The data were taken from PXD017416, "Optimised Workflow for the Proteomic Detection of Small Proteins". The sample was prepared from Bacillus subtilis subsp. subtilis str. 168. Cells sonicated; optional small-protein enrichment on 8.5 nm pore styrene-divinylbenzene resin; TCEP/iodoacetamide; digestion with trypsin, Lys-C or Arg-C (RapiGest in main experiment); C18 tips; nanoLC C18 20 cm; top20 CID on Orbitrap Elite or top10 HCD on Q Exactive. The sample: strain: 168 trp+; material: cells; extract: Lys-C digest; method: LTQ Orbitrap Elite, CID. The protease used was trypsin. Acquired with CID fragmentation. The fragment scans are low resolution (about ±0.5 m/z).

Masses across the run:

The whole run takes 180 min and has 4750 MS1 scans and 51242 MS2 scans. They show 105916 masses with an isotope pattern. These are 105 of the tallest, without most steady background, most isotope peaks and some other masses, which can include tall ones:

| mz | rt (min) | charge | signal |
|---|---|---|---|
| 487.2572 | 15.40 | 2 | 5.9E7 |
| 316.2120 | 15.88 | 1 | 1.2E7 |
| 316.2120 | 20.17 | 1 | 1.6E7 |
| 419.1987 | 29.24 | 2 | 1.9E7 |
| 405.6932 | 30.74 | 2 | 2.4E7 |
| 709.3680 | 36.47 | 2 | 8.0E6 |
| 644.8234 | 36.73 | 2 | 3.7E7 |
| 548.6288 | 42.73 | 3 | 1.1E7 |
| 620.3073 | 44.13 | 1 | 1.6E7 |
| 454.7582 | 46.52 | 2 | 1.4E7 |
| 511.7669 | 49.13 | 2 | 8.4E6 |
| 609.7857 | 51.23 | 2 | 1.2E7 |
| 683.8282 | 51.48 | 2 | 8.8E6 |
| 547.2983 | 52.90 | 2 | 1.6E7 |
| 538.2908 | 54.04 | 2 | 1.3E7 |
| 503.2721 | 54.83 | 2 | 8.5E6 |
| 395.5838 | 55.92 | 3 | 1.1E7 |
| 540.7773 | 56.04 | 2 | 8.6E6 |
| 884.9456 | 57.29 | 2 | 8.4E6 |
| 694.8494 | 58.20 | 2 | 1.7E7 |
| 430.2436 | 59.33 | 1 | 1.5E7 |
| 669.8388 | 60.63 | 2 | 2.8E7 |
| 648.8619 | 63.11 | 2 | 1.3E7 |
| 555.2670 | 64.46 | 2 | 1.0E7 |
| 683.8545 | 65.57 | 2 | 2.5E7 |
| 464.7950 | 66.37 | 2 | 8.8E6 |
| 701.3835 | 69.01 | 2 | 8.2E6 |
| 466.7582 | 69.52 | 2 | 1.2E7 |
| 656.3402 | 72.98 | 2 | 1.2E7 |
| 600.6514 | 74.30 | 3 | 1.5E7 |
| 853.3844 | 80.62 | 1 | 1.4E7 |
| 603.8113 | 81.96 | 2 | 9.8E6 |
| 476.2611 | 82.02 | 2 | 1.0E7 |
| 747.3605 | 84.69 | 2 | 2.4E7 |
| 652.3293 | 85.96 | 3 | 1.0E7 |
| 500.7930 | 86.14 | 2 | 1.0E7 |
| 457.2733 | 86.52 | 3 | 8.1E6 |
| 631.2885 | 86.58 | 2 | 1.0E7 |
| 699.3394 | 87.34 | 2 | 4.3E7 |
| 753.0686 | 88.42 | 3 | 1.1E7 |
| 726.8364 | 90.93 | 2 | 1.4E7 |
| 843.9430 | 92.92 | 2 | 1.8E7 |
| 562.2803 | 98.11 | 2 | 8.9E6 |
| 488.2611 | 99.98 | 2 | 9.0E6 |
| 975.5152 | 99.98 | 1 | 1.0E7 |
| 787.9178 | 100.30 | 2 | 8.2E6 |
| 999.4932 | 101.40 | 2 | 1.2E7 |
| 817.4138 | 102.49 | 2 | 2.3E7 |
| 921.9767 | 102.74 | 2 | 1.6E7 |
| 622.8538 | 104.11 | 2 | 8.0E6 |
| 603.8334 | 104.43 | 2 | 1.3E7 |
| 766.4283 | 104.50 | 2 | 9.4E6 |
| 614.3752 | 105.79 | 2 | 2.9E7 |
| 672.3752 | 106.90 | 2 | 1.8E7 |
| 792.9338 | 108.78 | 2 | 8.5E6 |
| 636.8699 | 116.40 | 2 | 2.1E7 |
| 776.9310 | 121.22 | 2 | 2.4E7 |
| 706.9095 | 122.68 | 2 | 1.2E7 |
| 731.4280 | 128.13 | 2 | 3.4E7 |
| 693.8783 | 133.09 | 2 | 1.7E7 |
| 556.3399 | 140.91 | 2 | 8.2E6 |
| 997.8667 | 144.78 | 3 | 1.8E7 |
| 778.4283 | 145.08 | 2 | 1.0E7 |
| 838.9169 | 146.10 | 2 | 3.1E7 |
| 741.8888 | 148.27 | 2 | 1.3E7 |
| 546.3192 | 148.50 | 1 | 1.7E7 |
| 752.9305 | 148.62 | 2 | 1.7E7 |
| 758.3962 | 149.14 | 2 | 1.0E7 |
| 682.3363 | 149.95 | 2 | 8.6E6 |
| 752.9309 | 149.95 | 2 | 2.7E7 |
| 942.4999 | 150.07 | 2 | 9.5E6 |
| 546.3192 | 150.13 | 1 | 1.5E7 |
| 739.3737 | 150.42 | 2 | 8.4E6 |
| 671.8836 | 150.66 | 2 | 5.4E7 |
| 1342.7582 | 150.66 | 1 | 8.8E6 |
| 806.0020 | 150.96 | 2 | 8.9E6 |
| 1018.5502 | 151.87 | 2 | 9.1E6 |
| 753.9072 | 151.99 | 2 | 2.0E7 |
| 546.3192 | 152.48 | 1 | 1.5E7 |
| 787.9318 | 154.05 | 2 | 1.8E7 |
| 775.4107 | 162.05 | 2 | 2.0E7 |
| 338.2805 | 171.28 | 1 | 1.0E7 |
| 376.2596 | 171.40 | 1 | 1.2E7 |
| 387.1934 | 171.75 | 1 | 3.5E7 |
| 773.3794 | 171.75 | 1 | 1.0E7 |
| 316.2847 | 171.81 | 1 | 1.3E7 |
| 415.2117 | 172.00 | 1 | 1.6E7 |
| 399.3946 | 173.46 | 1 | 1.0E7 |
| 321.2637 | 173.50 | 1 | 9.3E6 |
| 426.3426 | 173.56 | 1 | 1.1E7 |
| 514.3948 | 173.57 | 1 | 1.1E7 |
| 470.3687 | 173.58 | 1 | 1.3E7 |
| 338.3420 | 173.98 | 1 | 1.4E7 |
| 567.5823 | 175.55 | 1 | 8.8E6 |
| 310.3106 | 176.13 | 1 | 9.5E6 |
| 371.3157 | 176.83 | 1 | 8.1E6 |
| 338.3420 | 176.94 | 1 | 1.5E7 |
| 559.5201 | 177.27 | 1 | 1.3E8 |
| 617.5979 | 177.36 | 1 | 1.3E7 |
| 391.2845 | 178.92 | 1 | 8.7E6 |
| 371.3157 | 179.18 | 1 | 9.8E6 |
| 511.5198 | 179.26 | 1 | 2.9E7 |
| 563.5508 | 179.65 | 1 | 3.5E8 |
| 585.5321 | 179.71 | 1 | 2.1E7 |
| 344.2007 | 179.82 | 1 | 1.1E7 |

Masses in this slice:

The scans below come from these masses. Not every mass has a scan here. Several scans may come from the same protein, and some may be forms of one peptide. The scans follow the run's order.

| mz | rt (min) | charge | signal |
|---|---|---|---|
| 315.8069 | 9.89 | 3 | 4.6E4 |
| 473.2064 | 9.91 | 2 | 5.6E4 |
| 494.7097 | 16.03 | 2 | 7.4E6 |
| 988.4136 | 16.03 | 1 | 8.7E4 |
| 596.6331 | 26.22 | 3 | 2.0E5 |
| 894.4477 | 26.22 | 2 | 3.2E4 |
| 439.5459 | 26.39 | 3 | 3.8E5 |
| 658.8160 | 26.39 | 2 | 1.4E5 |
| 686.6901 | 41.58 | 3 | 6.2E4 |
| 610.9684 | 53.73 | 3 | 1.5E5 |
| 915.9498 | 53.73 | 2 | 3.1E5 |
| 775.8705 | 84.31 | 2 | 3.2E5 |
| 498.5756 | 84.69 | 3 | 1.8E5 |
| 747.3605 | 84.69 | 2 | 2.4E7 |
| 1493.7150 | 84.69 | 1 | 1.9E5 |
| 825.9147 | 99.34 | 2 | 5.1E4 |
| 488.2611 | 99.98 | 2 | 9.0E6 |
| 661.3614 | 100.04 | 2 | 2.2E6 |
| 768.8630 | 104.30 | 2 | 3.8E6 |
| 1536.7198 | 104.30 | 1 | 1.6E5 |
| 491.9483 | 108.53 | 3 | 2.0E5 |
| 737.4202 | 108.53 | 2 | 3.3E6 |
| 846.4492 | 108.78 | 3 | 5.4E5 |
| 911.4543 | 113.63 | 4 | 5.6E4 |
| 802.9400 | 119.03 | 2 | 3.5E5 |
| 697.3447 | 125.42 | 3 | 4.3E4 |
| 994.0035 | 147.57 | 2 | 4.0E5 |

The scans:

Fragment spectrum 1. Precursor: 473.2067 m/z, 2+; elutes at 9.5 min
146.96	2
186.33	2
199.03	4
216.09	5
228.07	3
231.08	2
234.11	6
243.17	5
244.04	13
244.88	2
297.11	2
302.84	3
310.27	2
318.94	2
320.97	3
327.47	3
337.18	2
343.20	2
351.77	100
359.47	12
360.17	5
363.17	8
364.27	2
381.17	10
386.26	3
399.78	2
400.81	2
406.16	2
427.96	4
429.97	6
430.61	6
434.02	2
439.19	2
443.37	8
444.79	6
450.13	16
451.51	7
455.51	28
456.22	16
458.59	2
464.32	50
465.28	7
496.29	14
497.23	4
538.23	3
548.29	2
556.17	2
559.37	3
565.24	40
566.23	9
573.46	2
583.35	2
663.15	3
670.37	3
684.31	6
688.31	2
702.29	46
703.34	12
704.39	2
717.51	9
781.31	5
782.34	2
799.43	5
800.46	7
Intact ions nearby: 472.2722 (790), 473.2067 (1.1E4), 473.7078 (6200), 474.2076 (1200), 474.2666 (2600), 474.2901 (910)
First choice: GWHDSSEK
Reliability: confident
Other candidates: nothing close
Source protein: Alkyl hydroperoxide reductase C (ahpC, P80239)
Assignments: a2+ = 216.09, b2+ = 244.04, y6++ = 351.77, y3+ or b3-H2O+ = 363.17, b3+ = 381.17, y4+ = 450.13, parent-H2O++ = 464.32, b4+ = 496.29, b4+ iso1 = 497.23, y5-NH3+ = 548.29, y5+ = 565.24, y5+ iso1 = 566.23, b5+ = 583.35, b6+ = 670.37, y6-H2O+ = 684.31, y6+ = 702.29, y6+ iso1 = 703.34, b7-H2O+ = 781.31, b7-H2O+ iso1 = 782.34, b7+ = 799.43

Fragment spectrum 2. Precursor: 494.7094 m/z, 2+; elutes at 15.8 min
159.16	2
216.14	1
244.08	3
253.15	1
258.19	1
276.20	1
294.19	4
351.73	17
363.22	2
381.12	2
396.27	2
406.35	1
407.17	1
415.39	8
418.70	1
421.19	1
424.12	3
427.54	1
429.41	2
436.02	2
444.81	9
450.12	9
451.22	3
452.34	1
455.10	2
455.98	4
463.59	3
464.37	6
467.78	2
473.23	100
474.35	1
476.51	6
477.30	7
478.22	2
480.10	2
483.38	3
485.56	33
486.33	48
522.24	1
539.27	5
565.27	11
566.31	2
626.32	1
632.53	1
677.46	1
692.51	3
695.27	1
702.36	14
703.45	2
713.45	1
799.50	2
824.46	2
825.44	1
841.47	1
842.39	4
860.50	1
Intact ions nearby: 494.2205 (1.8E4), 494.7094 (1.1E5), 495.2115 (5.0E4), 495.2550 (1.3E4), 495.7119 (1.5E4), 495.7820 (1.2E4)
Against scan 1, this peptide measures about 43.01 Da heavier. Recurring here: that scan's y4+, y5+, y6+ and y6++. Moved by the same mass: scan 1's b3+ to 424.12, b4+ to 539.27, b7+ to 842.39.
First choice: [+43.0058]-GWHDSSEK
Reliability: fairly confident
Other candidates: nothing close
Source protein: Alkyl hydroperoxide reductase C (ahpC, P80239)
Assignments: y6++ = 351.73, b3+ = 424.12, y7++ = 444.81, y4+ = 450.12, y4+ iso1 = 451.22, parent-H2O++ = 485.56, b4+ = 539.27, y5+ = 565.27, y5+ iso1 = 566.31, y6+ = 702.36, y6+ iso1 = 703.45, b7+ = 842.39

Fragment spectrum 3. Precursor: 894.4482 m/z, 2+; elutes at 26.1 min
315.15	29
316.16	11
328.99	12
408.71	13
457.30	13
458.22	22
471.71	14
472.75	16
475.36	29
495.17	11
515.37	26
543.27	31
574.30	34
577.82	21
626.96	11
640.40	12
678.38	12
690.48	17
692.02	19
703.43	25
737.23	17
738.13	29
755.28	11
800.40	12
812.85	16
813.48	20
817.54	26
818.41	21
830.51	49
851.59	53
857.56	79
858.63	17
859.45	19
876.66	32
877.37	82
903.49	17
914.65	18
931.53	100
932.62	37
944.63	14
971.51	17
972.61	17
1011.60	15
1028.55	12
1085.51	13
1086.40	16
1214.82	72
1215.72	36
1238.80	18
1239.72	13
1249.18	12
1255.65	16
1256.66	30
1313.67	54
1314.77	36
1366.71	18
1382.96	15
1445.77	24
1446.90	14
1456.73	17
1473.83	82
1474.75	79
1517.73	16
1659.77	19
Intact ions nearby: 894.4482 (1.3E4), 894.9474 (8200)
First choice: AAQYVRQNPGEVC[+57.0215]PAK
Reliability: confident
Other candidates: nothing close
Source protein: Alkyl hydroperoxide reductase C (ahpC, P80239)
Assignments: y3+ = 315.15, y4-H2O+ = 457.30, y4-NH3+ = 458.22, y4+ = 475.36, b5-H2O+ = 515.37, b10++ = 543.27, y5+ = 574.30, y6+ = 703.43, b7-NH3+ = 800.40, b7+ = 817.54, y8+ = 857.56, y8+ iso1 = 858.63, b8-NH3+ = 914.65, b8+ = 931.53, b8+ iso1 = 932.62, y9+ = 971.51, b9-NH3+ = 1011.60, b9+ = 1028.55, b10+ = 1085.51, b11+ = 1214.82, b11+ iso1 = 1215.72, y11+ = 1255.65, b12+ = 1313.67, b12+ iso1 = 1314.77, b13-NH3+ = 1456.73, b13+ = 1473.83, b13+ iso1 = 1474.75, y13+ = 1517.73

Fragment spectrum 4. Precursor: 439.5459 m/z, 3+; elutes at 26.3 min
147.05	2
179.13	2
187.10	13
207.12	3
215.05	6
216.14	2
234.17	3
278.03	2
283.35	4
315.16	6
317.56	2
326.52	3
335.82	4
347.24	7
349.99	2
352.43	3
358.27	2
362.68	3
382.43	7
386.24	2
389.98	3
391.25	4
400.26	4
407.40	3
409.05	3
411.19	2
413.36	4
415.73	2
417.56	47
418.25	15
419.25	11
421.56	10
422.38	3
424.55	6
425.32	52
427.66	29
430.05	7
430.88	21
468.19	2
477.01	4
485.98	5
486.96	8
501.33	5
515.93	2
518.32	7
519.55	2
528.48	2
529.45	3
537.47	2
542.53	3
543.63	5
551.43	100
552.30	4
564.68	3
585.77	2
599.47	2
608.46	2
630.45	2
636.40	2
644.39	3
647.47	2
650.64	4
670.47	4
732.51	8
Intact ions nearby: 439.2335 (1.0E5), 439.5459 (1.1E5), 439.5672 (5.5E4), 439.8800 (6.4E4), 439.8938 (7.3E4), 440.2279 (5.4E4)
First choice: GWHDSSEK[+43.0058]ISK
Reliability: tentative
Other candidates: nothing close
Source protein: Alkyl hydroperoxide reductase C (ahpC, P80239), if the peptide is right
Assignments: y1+ = 147.05, y2+ = 234.17, y3+ = 347.24, y4+ = 518.32, y5+ = 647.47

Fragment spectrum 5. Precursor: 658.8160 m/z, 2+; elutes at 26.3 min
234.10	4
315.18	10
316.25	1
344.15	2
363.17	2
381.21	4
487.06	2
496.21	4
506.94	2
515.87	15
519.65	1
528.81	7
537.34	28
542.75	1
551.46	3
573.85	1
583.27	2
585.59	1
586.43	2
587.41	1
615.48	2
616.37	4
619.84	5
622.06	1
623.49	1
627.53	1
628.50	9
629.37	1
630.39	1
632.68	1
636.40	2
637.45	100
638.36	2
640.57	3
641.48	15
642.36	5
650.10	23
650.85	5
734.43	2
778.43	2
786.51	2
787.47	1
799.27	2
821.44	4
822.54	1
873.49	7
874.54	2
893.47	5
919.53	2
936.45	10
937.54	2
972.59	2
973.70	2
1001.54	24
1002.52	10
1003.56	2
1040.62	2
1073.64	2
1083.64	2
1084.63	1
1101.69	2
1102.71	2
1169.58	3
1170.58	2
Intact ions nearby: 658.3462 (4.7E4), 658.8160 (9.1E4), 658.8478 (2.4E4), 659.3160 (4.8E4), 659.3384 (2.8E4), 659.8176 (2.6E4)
Against scan 1, this peptide measures about 371.22 Da heavier. The peaks in common include scan 1's b3+, b4+, b5+ and b7+. Moved by the same mass, divided by the ion's charge: that scan's y4+ to 821.44 (y7+ here), y5+ to 936.45 (y8+ here), y6++ to 537.34 (y9++ here).
First choice: GWHDSSEK[+43.0058]ISK
Reliability: fairly confident
Other candidates: nothing close
Source protein: Alkyl hydroperoxide reductase C (ahpC, P80239)
Assignments: y2+ = 234.10, y5-H2O++ = 315.18, b3+ = 381.21, b4+ = 496.21, y9++ = 537.34, b5+ = 583.27, parent-H2O++ = 650.10, y6+ = 734.43, b7+ = 799.27, y7+ = 821.44, y7+ iso1 = 822.54, y8+ = 936.45, y8+ iso1 = 937.54

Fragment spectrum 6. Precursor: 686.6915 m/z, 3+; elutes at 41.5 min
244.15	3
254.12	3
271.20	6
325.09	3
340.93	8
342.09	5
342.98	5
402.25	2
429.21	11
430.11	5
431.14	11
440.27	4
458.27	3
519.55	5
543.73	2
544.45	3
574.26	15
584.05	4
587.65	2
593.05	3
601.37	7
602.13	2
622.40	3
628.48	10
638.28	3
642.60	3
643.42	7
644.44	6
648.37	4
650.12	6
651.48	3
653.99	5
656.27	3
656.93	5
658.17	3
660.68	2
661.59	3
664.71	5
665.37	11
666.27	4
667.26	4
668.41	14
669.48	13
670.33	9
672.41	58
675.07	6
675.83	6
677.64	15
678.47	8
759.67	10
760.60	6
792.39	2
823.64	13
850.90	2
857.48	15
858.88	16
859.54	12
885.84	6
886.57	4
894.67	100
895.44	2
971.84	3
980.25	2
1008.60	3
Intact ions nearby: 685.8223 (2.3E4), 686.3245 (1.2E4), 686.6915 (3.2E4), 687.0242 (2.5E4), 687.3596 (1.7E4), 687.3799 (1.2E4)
First choice: [+43.0058]-VKAAQYVRQNPGEVC[+57.0215]PAK
Reliability: leaning
Other candidates: VK[+43.0058]AAQYVRQNPGEVC[+57.0215]PAK - doubtful
Source protein: Alkyl hydroperoxide reductase C (ahpC, P80239)
Assignments, taking the likeliest candidate: y8++ = 429.21, b9++ = 544.45, y5+ = 574.26, b10++ = 601.37, y11++ = 628.48, y13++ = 759.67, y14++ = 823.64, y8+ = 857.48, y15++ = 858.88, y16++ = 894.67

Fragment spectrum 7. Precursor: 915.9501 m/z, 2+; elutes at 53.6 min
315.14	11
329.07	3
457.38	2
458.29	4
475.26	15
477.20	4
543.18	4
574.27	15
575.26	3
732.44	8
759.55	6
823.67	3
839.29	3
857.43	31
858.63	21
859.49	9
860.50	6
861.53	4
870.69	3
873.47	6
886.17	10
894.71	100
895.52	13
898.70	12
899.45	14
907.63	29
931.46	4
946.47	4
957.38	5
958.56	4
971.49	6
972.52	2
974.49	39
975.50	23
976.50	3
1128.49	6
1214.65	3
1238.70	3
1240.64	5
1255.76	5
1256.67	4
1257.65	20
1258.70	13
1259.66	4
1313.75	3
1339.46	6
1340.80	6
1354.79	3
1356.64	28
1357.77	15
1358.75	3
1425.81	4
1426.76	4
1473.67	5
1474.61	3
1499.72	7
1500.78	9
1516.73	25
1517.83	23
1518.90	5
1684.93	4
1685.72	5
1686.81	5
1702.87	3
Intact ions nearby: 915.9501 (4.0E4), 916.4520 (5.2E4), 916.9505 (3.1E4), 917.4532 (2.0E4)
Compared with scan 3, the neutral mass is about 43.00 Da heavier. Shared peaks include that scan's y3+, y4+, y5+, y8+, y9+ and y11+. Moved by the same mass: scan 3's b7+ to 860.50, b8+ to 974.49, b10+ to 1128.49, b11+ to 1257.65, b12+ to 1356.64.
First choice: [+43.0058]-AAQYVRQNPGEVC[+57.0215]PAK
Reliability: fairly confident
Other candidates: nothing close
Source protein: Alkyl hydroperoxide reductase C (ahpC, P80239)
Assignments: y3+ = 315.14, y4-NH3+ = 458.29, y4+ = 475.26, b4+ = 477.20, y5+ = 574.27, y5+ iso1 = 575.26, b6+ = 732.44, y13++ = 759.55, y14++ = 823.67, y8+ = 857.43, b7+ = 860.50, a8+ = 946.47, b8-NH3+ = 957.38, b8-NH3+ iso1 = 958.56, y9+ = 971.49, y9+ iso1 = 972.52, b8+ = 974.49, b8+ iso1 = 975.50, b10+ = 1128.49, y11-NH3+ = 1238.70, b11-NH3+ = 1240.64, y11+ = 1255.76, y11+ iso1 = 1256.67, b11+ = 1257.65, b11+ iso1 = 1258.70, y12+ = 1354.79, b12+ = 1356.64, b12+ iso1 = 1357.77, y13-NH3+ = 1500.78, b13+ = 1516.73, b15+ = 1684.93

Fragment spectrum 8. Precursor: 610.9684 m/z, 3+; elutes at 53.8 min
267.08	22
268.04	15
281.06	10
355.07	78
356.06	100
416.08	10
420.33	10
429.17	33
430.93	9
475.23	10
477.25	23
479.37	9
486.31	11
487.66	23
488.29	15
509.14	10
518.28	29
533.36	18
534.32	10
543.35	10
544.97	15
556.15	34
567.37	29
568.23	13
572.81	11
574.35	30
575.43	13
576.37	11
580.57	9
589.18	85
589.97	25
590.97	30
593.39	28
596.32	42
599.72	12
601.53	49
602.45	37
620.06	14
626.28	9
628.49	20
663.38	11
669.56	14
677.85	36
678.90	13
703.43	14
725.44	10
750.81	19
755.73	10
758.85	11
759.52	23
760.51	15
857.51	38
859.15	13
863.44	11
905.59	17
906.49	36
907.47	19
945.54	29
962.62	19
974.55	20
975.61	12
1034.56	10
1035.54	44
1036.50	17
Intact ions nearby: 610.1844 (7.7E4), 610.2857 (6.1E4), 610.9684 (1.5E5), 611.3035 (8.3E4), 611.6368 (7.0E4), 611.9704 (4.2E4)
Same neutral mass as scan 7, at another charge and at about the same time. The peaks in common include scan 7's b4+, b8+, y4+, y5+ and y8+.
First choice: [+43.0058]-AAQYVRQNPGEVC[+57.0215]PAK
Reliability: leaning
Other candidates: nothing close
Source protein: Alkyl hydroperoxide reductase C (ahpC, P80239), if the peptide is right
Assignments: y8++ = 429.17, b7++ = 430.93, y4+ = 475.23, b4+ = 477.25, y9++ = 486.31, y5+ = 574.35, y5+ iso1 = 575.43, y11++ = 628.49, y12++ = 677.85, y6+ = 703.43, b13++ = 758.85, y8+ = 857.51, y15++ = 859.15, b8+ = 974.55, b8+ iso1 = 975.61

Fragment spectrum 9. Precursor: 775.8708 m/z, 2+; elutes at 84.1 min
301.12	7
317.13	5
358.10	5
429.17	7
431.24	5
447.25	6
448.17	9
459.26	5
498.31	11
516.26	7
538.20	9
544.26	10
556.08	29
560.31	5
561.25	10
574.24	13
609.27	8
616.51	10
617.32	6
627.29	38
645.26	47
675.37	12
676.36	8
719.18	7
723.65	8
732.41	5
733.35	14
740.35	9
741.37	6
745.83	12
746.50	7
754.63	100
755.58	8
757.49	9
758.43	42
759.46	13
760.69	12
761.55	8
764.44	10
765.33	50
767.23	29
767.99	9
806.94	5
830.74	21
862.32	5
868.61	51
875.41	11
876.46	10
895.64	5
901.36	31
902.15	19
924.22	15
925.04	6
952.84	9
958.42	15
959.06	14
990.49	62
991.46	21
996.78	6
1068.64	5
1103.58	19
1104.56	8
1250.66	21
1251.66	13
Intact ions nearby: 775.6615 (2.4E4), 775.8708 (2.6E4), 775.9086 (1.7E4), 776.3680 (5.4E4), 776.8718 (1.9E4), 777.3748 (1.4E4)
First choice: NGEFIDVTNED[+57.0215]LK
Reliability: doubtful
Other candidates: NGEFIDVTNE[+57.0215]DLK - doubtful; NGEFIDVTNEDLK[+57.0215] - doubtful
Source protein: Alkyl hydroperoxide reductase C (ahpC, P80239), if the peptide is right
Assignments, taking the likeliest candidate: b3+ = 301.12, b4-NH3+ = 431.24, b4+ = 448.17, b5-NH3+ or y4-NH3+ = 544.26, b5+ or y4+ = 561.25, y5+ = 675.37, b6+ = 676.36, b7-NH3+ or y6-H2O+ = 758.43, parent-H2O++ = 767.23, y7+ = 875.41, b8+ = 876.46, y8+ = 990.49, y8+ iso1 = 991.46, y9+ = 1103.58, y9+ iso1 = 1104.56, y10+ = 1250.66, y10+ iso1 = 1251.66

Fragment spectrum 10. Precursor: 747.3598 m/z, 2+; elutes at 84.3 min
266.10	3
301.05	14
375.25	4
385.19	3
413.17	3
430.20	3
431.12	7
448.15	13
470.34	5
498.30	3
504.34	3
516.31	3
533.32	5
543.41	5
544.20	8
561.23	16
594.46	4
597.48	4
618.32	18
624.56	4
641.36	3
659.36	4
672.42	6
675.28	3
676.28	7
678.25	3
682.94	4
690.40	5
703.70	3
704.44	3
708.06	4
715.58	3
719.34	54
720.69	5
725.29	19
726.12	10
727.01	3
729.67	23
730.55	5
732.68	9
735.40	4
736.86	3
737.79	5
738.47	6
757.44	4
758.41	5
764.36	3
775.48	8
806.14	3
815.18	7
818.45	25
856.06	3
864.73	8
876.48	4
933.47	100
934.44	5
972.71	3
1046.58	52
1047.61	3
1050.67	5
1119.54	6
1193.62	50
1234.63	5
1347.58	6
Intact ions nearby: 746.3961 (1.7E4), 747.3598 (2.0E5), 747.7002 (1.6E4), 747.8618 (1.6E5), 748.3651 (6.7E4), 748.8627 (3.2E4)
First choice: NGEFIDVTNEDLK
Reliability: confident
Other candidates: nothing close
Source protein: Alkyl hydroperoxide reductase C (ahpC, P80239)
Assignments: b3+ = 301.05, y3+ = 375.25, b4-H2O+ = 430.20, b4-NH3+ = 431.12, b4+ = 448.15, y4+ = 504.34, a5+ = 533.32, b5-H2O+ = 543.41, b5-NH3+ = 544.20, b5+ = 561.23, y10++ = 597.48, y5+ = 618.32, b6-NH3+ = 659.36, b6+ = 676.28, y12++ = 690.40, y6+ = 719.34, parent-H2O++ = 738.47, b7-H2O+ = 757.44, b7-NH3+ = 758.41, b7+ = 775.48, y7+ = 818.45, b8+ = 876.48, y8+ = 933.47, y8+ iso1 = 934.44, y9+ = 1046.58, y9+ iso1 = 1047.61, b10+ = 1119.54, y10+ = 1193.62, b11+ = 1234.63, b12+ = 1347.58

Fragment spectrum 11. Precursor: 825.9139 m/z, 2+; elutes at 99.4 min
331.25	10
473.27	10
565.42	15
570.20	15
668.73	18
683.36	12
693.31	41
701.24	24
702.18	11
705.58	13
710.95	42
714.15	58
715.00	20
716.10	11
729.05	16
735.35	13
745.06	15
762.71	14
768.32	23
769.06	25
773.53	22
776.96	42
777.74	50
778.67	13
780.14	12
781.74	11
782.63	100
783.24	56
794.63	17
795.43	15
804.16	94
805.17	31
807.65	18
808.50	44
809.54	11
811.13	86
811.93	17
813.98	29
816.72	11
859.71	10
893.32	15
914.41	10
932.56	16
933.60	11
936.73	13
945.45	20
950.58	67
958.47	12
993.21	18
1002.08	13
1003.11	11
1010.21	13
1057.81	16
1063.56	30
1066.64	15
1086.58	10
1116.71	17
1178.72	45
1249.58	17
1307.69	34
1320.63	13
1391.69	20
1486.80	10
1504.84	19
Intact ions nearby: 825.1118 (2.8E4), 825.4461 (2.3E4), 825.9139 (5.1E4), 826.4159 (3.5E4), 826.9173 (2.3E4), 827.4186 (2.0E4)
First choice: TELEDLQEQYAALK
Reliability: confident
Other candidates: nothing close
Source protein: Alkyl hydroperoxide reductase C (ahpC, P80239)
Assignments: y3+ = 331.25, b4+ = 473.27, y5+ = 565.42, b5-H2O+ = 570.20, b6-H2O+ = 683.36, y6+ = 693.31, b6+ = 701.24, b6+ iso1 = 702.18, y12++ = 710.95, y8-H2O+ = 932.56, y8-H2O+ iso1 = 933.60, y8+ = 950.58, b8+ = 958.47, y9+ = 1063.56, b9+ = 1086.58, y10+ = 1178.72, b10+ = 1249.58, y11+ = 1307.69, b11+ = 1320.63, b12+ = 1391.69, b13-H2O+ = 1486.80, b13+ = 1504.84

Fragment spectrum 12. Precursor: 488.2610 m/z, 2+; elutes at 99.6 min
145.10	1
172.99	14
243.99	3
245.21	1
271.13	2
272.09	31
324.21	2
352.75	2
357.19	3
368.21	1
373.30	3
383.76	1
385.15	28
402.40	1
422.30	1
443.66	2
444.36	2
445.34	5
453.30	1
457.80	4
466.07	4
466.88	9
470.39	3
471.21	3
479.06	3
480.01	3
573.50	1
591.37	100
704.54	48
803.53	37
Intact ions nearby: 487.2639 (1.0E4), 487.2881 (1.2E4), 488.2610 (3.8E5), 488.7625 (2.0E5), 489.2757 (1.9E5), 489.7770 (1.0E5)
First choice: [+43.0058]-EVLPFEAK
Reliability: tentative
Other candidates: nothing close
Source protein: Alkyl hydroperoxide reductase C (ahpC, P80239), if the peptide is right
Assignments: b1+ = 172.99, a2+ = 243.99, b2+ = 272.09, a3+ = 357.19, b3+ = 385.15, y5+ = 591.37, y6+ = 704.54, y7+ = 803.53

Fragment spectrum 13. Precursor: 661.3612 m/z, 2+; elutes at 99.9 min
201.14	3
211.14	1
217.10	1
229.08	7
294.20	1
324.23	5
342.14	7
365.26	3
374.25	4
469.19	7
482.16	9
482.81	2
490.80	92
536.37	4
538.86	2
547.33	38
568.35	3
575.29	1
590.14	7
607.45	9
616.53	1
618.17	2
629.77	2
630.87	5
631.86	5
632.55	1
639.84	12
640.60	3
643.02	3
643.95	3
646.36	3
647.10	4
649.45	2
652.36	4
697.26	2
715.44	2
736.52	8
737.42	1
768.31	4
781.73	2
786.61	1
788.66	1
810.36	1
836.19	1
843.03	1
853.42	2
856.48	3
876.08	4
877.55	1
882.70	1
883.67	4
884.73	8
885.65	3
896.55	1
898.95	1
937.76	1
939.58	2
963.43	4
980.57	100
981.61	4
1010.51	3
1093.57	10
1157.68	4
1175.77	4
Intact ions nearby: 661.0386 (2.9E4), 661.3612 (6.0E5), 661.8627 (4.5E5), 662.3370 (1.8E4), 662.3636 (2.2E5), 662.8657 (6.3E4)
First choice: EVLPFEAK[+43.0058]AFK
Reliability: fairly confident
Other candidates: nothing close
Source protein: Alkyl hydroperoxide reductase C (ahpC, P80239)
Assignments: a2+ = 201.14, b2+ = 229.08, b3-H2O+ = 324.23, b3+ = 342.14, y3+ = 365.26, y8-H2O++ or y8-NH3++ = 482.16, y8++ = 490.80, y4+ = 536.37, y9++ = 547.33, b5-H2O+ = 568.35, y5+ = 607.45, parent-H2O++ = 652.36, b6-H2O+ = 697.26, y6+ = 736.52, y6+ iso1 = 737.42, b7-H2O+ = 768.31, y7+ = 883.67, b8-H2O+ = 939.58, y8+ = 980.57, y8+ iso1 = 981.61, b9-H2O+ = 1010.51, y9+ = 1093.57, b10-H2O+ = 1157.68

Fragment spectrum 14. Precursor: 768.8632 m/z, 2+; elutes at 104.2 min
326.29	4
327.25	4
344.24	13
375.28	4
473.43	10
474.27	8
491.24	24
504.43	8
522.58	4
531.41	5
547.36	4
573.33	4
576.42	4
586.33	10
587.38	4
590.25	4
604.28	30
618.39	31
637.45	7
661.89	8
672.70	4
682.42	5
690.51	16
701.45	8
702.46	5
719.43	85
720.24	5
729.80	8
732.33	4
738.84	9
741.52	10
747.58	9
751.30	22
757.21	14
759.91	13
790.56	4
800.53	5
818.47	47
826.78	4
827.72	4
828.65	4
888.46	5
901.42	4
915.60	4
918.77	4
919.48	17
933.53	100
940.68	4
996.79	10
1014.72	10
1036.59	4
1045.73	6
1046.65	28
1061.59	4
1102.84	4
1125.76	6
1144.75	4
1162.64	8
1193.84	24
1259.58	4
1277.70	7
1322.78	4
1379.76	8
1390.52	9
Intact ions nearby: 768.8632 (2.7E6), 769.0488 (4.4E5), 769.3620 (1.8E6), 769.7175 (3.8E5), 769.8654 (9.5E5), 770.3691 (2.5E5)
Relative to scan 10, this peptide measures about 43.01 Da heavier. Shared peaks include scan 10's y4+, y5+, y6+, y7+, y8+, y9+, y10+ and y12++. Shifted by that mass: that scan's b3+ to 344.24, b4+ to 491.24, b5+ to 604.28, b8+ to 919.48, b10+ to 1162.64.
First choice: [+43.0058]-NGEFIDVTNEDLK
Reliability: fairly confident
Other candidates: nothing close
Source protein: Alkyl hydroperoxide reductase C (ahpC, P80239)
Assignments: b3-H2O+ = 326.29, b3-NH3+ = 327.25, b3+ = 344.24, y3+ = 375.28, b4+ = 491.24, y4+ = 504.43, a5+ = 576.42, b5-H2O+ = 586.33, b5+ = 604.28, y5+ = 618.39, y11++ = 661.89, y12++ = 690.51, y6-H2O+ or b6-H2O+ = 701.45, y6+ = 719.43, y6+ iso1 = 720.24, parent-H2O++ = 759.91, y7+ = 818.47, b8-H2O+ = 901.42, y8-H2O+ = 915.60, b8+ = 919.48, y8+ = 933.53, y9+ = 1046.65, b10+ = 1162.64, y10+ = 1193.84, b11-H2O+ = 1259.58, b11+ = 1277.70, y11+ = 1322.78, y12+ = 1379.76

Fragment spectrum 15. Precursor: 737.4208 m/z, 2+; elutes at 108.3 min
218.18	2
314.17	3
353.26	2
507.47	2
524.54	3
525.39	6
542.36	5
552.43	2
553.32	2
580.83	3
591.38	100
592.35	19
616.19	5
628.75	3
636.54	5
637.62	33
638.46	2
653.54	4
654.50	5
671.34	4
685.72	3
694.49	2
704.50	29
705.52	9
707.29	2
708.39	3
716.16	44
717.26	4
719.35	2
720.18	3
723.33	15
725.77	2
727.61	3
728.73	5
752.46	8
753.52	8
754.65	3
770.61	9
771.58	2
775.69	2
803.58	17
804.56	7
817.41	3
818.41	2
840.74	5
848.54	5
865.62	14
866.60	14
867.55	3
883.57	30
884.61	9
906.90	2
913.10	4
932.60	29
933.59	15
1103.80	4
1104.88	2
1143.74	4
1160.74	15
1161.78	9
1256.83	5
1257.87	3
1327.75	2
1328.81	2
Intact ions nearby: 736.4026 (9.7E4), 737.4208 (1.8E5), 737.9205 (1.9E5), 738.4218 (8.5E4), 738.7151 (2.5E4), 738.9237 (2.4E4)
First choice: SLIGK[+43.0058]EVLPFEAK
Reliability: fairly confident
Other candidates: nothing close
Source protein: Alkyl hydroperoxide reductase C (ahpC, P80239)
Assignments: y2+ = 218.18, b3+ = 314.17, b5-H2O+ = 524.54, b5-NH3+ = 525.39, b5+ = 542.36, y9++ = 552.43, y10++ = 580.83, y5+ = 591.38, y5+ iso1 = 592.35, y11++ = 637.62, b6-H2O+ = 653.54, b6-NH3+ = 654.50, b6+ = 671.34, y6+ = 704.50, y6+ iso1 = 705.52, b7-H2O+ = 752.46, b7-NH3+ = 753.52, b7-NH3+ iso1 = 754.65, b7+ = 770.61, b7+ iso1 = 771.58, y7+ = 803.58, y7+ iso1 = 804.56, b8-H2O+ = 865.62, b8+ = 883.57, b8+ iso1 = 884.61, y8+ = 932.60, y8+ iso1 = 933.59, y9+ = 1103.80, y9+ iso1 = 1104.88, y10-NH3+ = 1143.74, y10+ = 1160.74, y10+ iso1 = 1161.78, b12+ = 1327.75, b12+ iso1 = 1328.81

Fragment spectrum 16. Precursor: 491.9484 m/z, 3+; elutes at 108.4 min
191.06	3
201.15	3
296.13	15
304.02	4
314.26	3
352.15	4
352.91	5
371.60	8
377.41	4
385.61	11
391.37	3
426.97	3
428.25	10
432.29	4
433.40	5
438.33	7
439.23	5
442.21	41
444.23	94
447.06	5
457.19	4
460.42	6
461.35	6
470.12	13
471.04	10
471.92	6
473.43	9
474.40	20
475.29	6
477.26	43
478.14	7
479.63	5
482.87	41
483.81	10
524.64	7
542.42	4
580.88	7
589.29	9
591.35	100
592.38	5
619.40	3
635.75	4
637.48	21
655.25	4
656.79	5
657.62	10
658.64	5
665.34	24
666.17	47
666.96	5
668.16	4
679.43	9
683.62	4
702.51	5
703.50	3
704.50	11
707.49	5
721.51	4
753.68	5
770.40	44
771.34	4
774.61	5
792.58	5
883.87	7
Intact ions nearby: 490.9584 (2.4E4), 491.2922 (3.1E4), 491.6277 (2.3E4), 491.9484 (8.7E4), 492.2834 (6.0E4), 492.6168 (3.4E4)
The same neutral mass as scan 15, in a different charge state and at about the same time. Shared peaks include scan 15's b3+, b5+, b7+, y5+, y6+, y10++ and y11++.
First choice: SLIGK[+43.0058]EVLPFEAK
Reliability: leaning
Other candidates: nothing close
Source protein: Alkyl hydroperoxide reductase C (ahpC, P80239), if the peptide is right
Assignments: b3-H2O+ or y5++ = 296.13, b3+ = 314.26, y6++ = 352.91, b7++ = 385.61, b8++ = 442.21, b5+ = 542.42, y10++ = 580.88, y5+ = 591.35, y5+ iso1 = 592.38, y11++ = 637.48, y6+ = 704.50, b7+ = 770.40, b7+ iso1 = 771.34

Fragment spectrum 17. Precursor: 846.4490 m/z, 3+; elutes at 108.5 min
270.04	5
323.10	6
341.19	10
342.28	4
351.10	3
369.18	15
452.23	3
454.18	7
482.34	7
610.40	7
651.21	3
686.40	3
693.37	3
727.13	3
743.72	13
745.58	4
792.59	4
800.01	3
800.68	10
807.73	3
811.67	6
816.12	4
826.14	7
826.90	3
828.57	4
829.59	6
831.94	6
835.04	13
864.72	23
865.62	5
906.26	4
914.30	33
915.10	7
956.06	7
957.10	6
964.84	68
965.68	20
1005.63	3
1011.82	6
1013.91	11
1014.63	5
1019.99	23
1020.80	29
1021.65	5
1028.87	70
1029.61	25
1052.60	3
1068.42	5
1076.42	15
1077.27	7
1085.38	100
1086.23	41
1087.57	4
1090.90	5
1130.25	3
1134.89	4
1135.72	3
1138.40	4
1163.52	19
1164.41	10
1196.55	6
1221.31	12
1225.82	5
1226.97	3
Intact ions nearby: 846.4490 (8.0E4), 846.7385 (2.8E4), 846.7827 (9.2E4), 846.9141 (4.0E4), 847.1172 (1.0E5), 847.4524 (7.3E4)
First choice: PDGVIQTVEINAGGIGRDASNLVNK
Reliability: confident
Other candidates: nothing close
Source protein: Alkyl hydroperoxide reductase C (ahpC, P80239)
Assignments: b3+ = 270.04, a4+ = 341.19, b4-H2O+ = 351.10, b4+ = 369.18, b5+ = 482.34, b7-H2O+ = 693.37, y15++ = 743.72, y7+ = 745.58, y16++ = 800.01, y17++ = 864.72, y18++ = 914.30, y19++ = 964.84, y20-NH3++ or y20-H2O++ = 1019.99, y20++ = 1028.87, b10+ = 1052.60, y21-H2O++ or y21-NH3++ = 1076.42, y21++ = 1085.38, y22++ = 1134.89, y23++ = 1163.52

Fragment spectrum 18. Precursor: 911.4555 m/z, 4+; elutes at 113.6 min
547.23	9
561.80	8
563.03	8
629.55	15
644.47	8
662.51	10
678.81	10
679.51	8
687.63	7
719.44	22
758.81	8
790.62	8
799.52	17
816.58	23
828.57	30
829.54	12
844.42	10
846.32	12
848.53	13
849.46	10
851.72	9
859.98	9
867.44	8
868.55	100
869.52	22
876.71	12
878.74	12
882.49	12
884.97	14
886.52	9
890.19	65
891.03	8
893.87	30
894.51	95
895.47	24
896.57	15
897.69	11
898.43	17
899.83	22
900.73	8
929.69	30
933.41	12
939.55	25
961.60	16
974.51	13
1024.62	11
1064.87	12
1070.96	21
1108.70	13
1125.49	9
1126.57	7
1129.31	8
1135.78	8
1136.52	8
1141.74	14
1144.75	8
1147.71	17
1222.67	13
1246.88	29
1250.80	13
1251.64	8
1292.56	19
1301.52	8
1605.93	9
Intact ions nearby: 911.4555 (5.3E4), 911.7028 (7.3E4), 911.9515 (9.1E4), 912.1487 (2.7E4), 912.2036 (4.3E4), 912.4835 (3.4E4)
First choice: [+43.0058]-AAQYVRQNPGEVC[+57.0215]PAKWEEGGETLTPSLDLVGK
Reliability: doubtful
Other candidates: nothing close
Source protein: Alkyl hydroperoxide reductase C (ahpC, P80239), if the peptide is right
Assignments: b11++ = 629.55, y6+ = 644.47, b12++ = 678.81, y8+ = 828.57, y8+ iso1 = 829.54, y9+ = 929.69, b8+ = 974.51, y10-H2O+ = 1024.62, b18++ = 1064.87, b19++ = 1129.31, b22++ = 1250.80, b23++ = 1301.52

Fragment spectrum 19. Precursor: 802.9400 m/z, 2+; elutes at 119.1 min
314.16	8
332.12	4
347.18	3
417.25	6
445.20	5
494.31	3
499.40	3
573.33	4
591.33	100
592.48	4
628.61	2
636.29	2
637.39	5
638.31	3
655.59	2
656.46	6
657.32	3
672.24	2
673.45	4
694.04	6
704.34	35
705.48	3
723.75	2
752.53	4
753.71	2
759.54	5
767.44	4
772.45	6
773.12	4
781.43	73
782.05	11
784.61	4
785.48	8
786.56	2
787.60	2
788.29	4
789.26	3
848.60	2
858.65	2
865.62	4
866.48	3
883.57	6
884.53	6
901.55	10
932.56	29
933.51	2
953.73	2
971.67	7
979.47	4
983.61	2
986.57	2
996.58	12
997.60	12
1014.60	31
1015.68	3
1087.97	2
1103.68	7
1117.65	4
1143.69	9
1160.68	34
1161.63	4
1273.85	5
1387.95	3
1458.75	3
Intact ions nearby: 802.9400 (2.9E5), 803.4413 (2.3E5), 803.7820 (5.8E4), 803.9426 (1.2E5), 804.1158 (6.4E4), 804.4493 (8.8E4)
Against scan 15, the neutral mass is about 131.04 Da heavier. Shared peaks include that scan's y5+, y6+, y8+, y9+, y10+ and y11++. Shifted by that mass: scan 15's b3+ to 445.20 (b4+ here), b5+ to 673.45 (b6+ here), b7+ to 901.55 (b8+ here), b8+ to 1014.60 (b9+ here), b12+ to 1458.75 (b13+ here).
First choice: MSLIGK[+43.0058]EVLPFEAK
Reliability: fairly confident
Other candidates: nothing close
Source protein: Alkyl hydroperoxide reductase C (ahpC, P80239)
Assignments: b3-H2O+ = 314.16, b3+ = 332.12, y3+ = 347.18, a4+ = 417.25, b4+ = 445.20, y4+ = 494.31, y5-H2O+ = 573.33, y5+ = 591.33, y5+ iso1 = 592.48, y11++ = 637.39, b6-NH3+ = 656.46, b6-NH3+ iso1 = 657.32, b6+ = 673.45, y12++ = 694.04, y6+ = 704.34, y6+ iso1 = 705.48, b7-NH3+ or y7-H2O+ = 785.48, b8-H2O+ = 883.57, b8+ = 901.55, y8+ = 932.56, y8+ iso1 = 933.51, a9+ = 986.57, b9-H2O+ = 996.58, b9-NH3+ = 997.60, b9+ = 1014.60, b9+ iso1 = 1015.68, y9+ = 1103.68, y10-NH3+ = 1143.69, y10+ = 1160.68, y10+ iso1 = 1161.63, y11+ = 1273.85, b13+ = 1458.75

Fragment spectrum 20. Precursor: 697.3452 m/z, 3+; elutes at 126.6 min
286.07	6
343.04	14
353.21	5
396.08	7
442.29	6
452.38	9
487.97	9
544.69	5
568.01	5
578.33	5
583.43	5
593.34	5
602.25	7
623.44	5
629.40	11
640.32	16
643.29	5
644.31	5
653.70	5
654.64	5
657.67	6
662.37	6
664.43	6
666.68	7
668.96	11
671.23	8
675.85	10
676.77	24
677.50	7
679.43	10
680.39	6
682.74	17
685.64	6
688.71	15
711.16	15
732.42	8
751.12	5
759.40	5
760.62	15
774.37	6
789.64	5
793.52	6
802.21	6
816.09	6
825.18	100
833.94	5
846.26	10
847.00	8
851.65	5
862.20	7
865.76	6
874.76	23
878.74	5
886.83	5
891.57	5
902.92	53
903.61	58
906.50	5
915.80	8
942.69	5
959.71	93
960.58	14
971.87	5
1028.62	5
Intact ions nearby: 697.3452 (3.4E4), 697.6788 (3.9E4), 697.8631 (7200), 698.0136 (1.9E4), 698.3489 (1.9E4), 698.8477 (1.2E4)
First choice: [+43.0058]-ELGVEVYSVSTDTHFVHK
Reliability: tentative
Other candidates: nothing close
Source protein: Alkyl hydroperoxide reductase C (ahpC, P80239), if the peptide is right
Assignments: b2+ = 286.07, b3+ = 343.04, y11++ = 629.40, y17+++ = 640.32, y12++ = 711.16, y13++ = 760.62, y14++ = 825.18, y15++ = 874.76, y16++ = 902.92, y17++ = 959.71

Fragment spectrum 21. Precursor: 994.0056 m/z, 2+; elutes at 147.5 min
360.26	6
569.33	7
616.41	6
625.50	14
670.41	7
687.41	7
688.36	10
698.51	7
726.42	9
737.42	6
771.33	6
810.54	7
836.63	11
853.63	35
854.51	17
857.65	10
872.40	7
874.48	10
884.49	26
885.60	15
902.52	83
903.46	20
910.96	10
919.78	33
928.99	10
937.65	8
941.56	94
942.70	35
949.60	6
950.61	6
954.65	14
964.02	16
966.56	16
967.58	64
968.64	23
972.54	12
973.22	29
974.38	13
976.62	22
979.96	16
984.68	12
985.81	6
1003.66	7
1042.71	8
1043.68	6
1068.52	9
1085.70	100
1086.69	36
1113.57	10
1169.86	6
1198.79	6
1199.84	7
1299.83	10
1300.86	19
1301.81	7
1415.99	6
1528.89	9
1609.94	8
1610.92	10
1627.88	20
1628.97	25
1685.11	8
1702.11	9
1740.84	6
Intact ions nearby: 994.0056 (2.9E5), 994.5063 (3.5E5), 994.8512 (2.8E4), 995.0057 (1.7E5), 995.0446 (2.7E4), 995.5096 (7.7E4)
First choice: WEEGGETLTPSLDLVGK[+43.0058]I
Reliability: fairly confident
Other candidates: nothing close
Source protein: Alkyl hydroperoxide reductase C (ahpC, P80239)
Assignments: y3+ = 360.26, y6+ = 687.41, b6+ = 688.36, b7-H2O+ = 771.33, y16++ = 836.63, a8+ = 874.48, b8-H2O+ = 884.49, b8-H2O+ iso1 = 885.60, b8+ = 902.52, b8+ iso1 = 903.46, b17-H2O++ = 919.78, y9-H2O+ = 966.56, y9+ = 984.68, y9+ iso1 = 985.81, b9+ = 1003.66, y10+ = 1085.70, y10+ iso1 = 1086.69, y11+ = 1198.79, y12+ = 1299.83, b14+ = 1528.89, b15-H2O+ = 1609.94, b15+ = 1627.88, b15+ iso1 = 1628.97

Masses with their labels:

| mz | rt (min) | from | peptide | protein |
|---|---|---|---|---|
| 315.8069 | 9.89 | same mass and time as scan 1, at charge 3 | GWHDSSEK | ahpC |
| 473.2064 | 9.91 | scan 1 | GWHDSSEK | ahpC |
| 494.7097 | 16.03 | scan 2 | [+43.0058]-GWHDSSEK | ahpC |
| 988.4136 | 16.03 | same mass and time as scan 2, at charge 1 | [+43.0058]-GWHDSSEK | ahpC |
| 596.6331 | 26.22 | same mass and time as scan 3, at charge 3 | AAQYVRQNPGEVC[+57.0215]PAK | ahpC |
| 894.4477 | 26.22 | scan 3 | AAQYVRQNPGEVC[+57.0215]PAK | ahpC |
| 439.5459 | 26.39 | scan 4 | GWHDSSEK[+43.0058]ISK (only a guess) | ahpC, if the peptide is right |
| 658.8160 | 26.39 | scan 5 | GWHDSSEK[+43.0058]ISK | ahpC |
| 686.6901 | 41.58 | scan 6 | [+43.0058]-VKAAQYVRQNPGEVC[+57.0215]PAK (site uncertain) | ahpC |
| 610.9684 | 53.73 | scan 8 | [+43.0058]-AAQYVRQNPGEVC[+57.0215]PAK (uncertain) | ahpC, if the peptide is right |
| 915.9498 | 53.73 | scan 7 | [+43.0058]-AAQYVRQNPGEVC[+57.0215]PAK | ahpC |
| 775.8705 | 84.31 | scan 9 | NGEFIDVTNED[+57.0215]LK (only a guess) | ahpC, if the peptide is right |
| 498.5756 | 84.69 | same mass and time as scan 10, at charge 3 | NGEFIDVTNEDLK | ahpC |
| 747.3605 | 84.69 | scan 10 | NGEFIDVTNEDLK | ahpC |
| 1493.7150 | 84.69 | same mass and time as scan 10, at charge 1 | NGEFIDVTNEDLK | ahpC |
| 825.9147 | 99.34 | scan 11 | TELEDLQEQYAALK | ahpC |
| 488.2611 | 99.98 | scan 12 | [+43.0058]-EVLPFEAK (only a guess) | ahpC, if the peptide is right |
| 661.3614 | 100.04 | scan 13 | EVLPFEAK[+43.0058]AFK | ahpC |
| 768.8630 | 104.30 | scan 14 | [+43.0058]-NGEFIDVTNEDLK | ahpC |
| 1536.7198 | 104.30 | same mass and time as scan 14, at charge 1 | [+43.0058]-NGEFIDVTNEDLK | ahpC |
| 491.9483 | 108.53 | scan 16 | SLIGK[+43.0058]EVLPFEAK (uncertain) | ahpC, if the peptide is right |
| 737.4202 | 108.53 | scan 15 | SLIGK[+43.0058]EVLPFEAK | ahpC |
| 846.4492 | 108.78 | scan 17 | PDGVIQTVEINAGGIGRDASNLVNK | ahpC |
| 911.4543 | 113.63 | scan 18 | [+43.0058]-AAQYVRQNPGEVC[+57.0215]PAKWEEGGETLTPSLDLVGK (only a guess) | ahpC, if the peptide is right |
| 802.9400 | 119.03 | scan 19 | MSLIGK[+43.0058]EVLPFEAK | ahpC |
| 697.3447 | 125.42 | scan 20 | [+43.0058]-ELGVEVYSVSTDTHFVHK (only a guess) | ahpC, if the peptide is right |
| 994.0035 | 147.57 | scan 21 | WEEGGETLTPSLDLVGK[+43.0058]I | ahpC |

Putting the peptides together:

- Scans 1, 2, 3, 5, 6, 7, 10, 11, 13, 14, 15, 17, 19 and 21: 11 peptides of Alkyl hydroperoxide reductase C (ahpC, P80239). These scans cover residues 1-30, 49-62, 81-91 and 127-187 of its 187 residues. Scans 4, 8, 9, 12, 16, 18 and 20 may belong here too.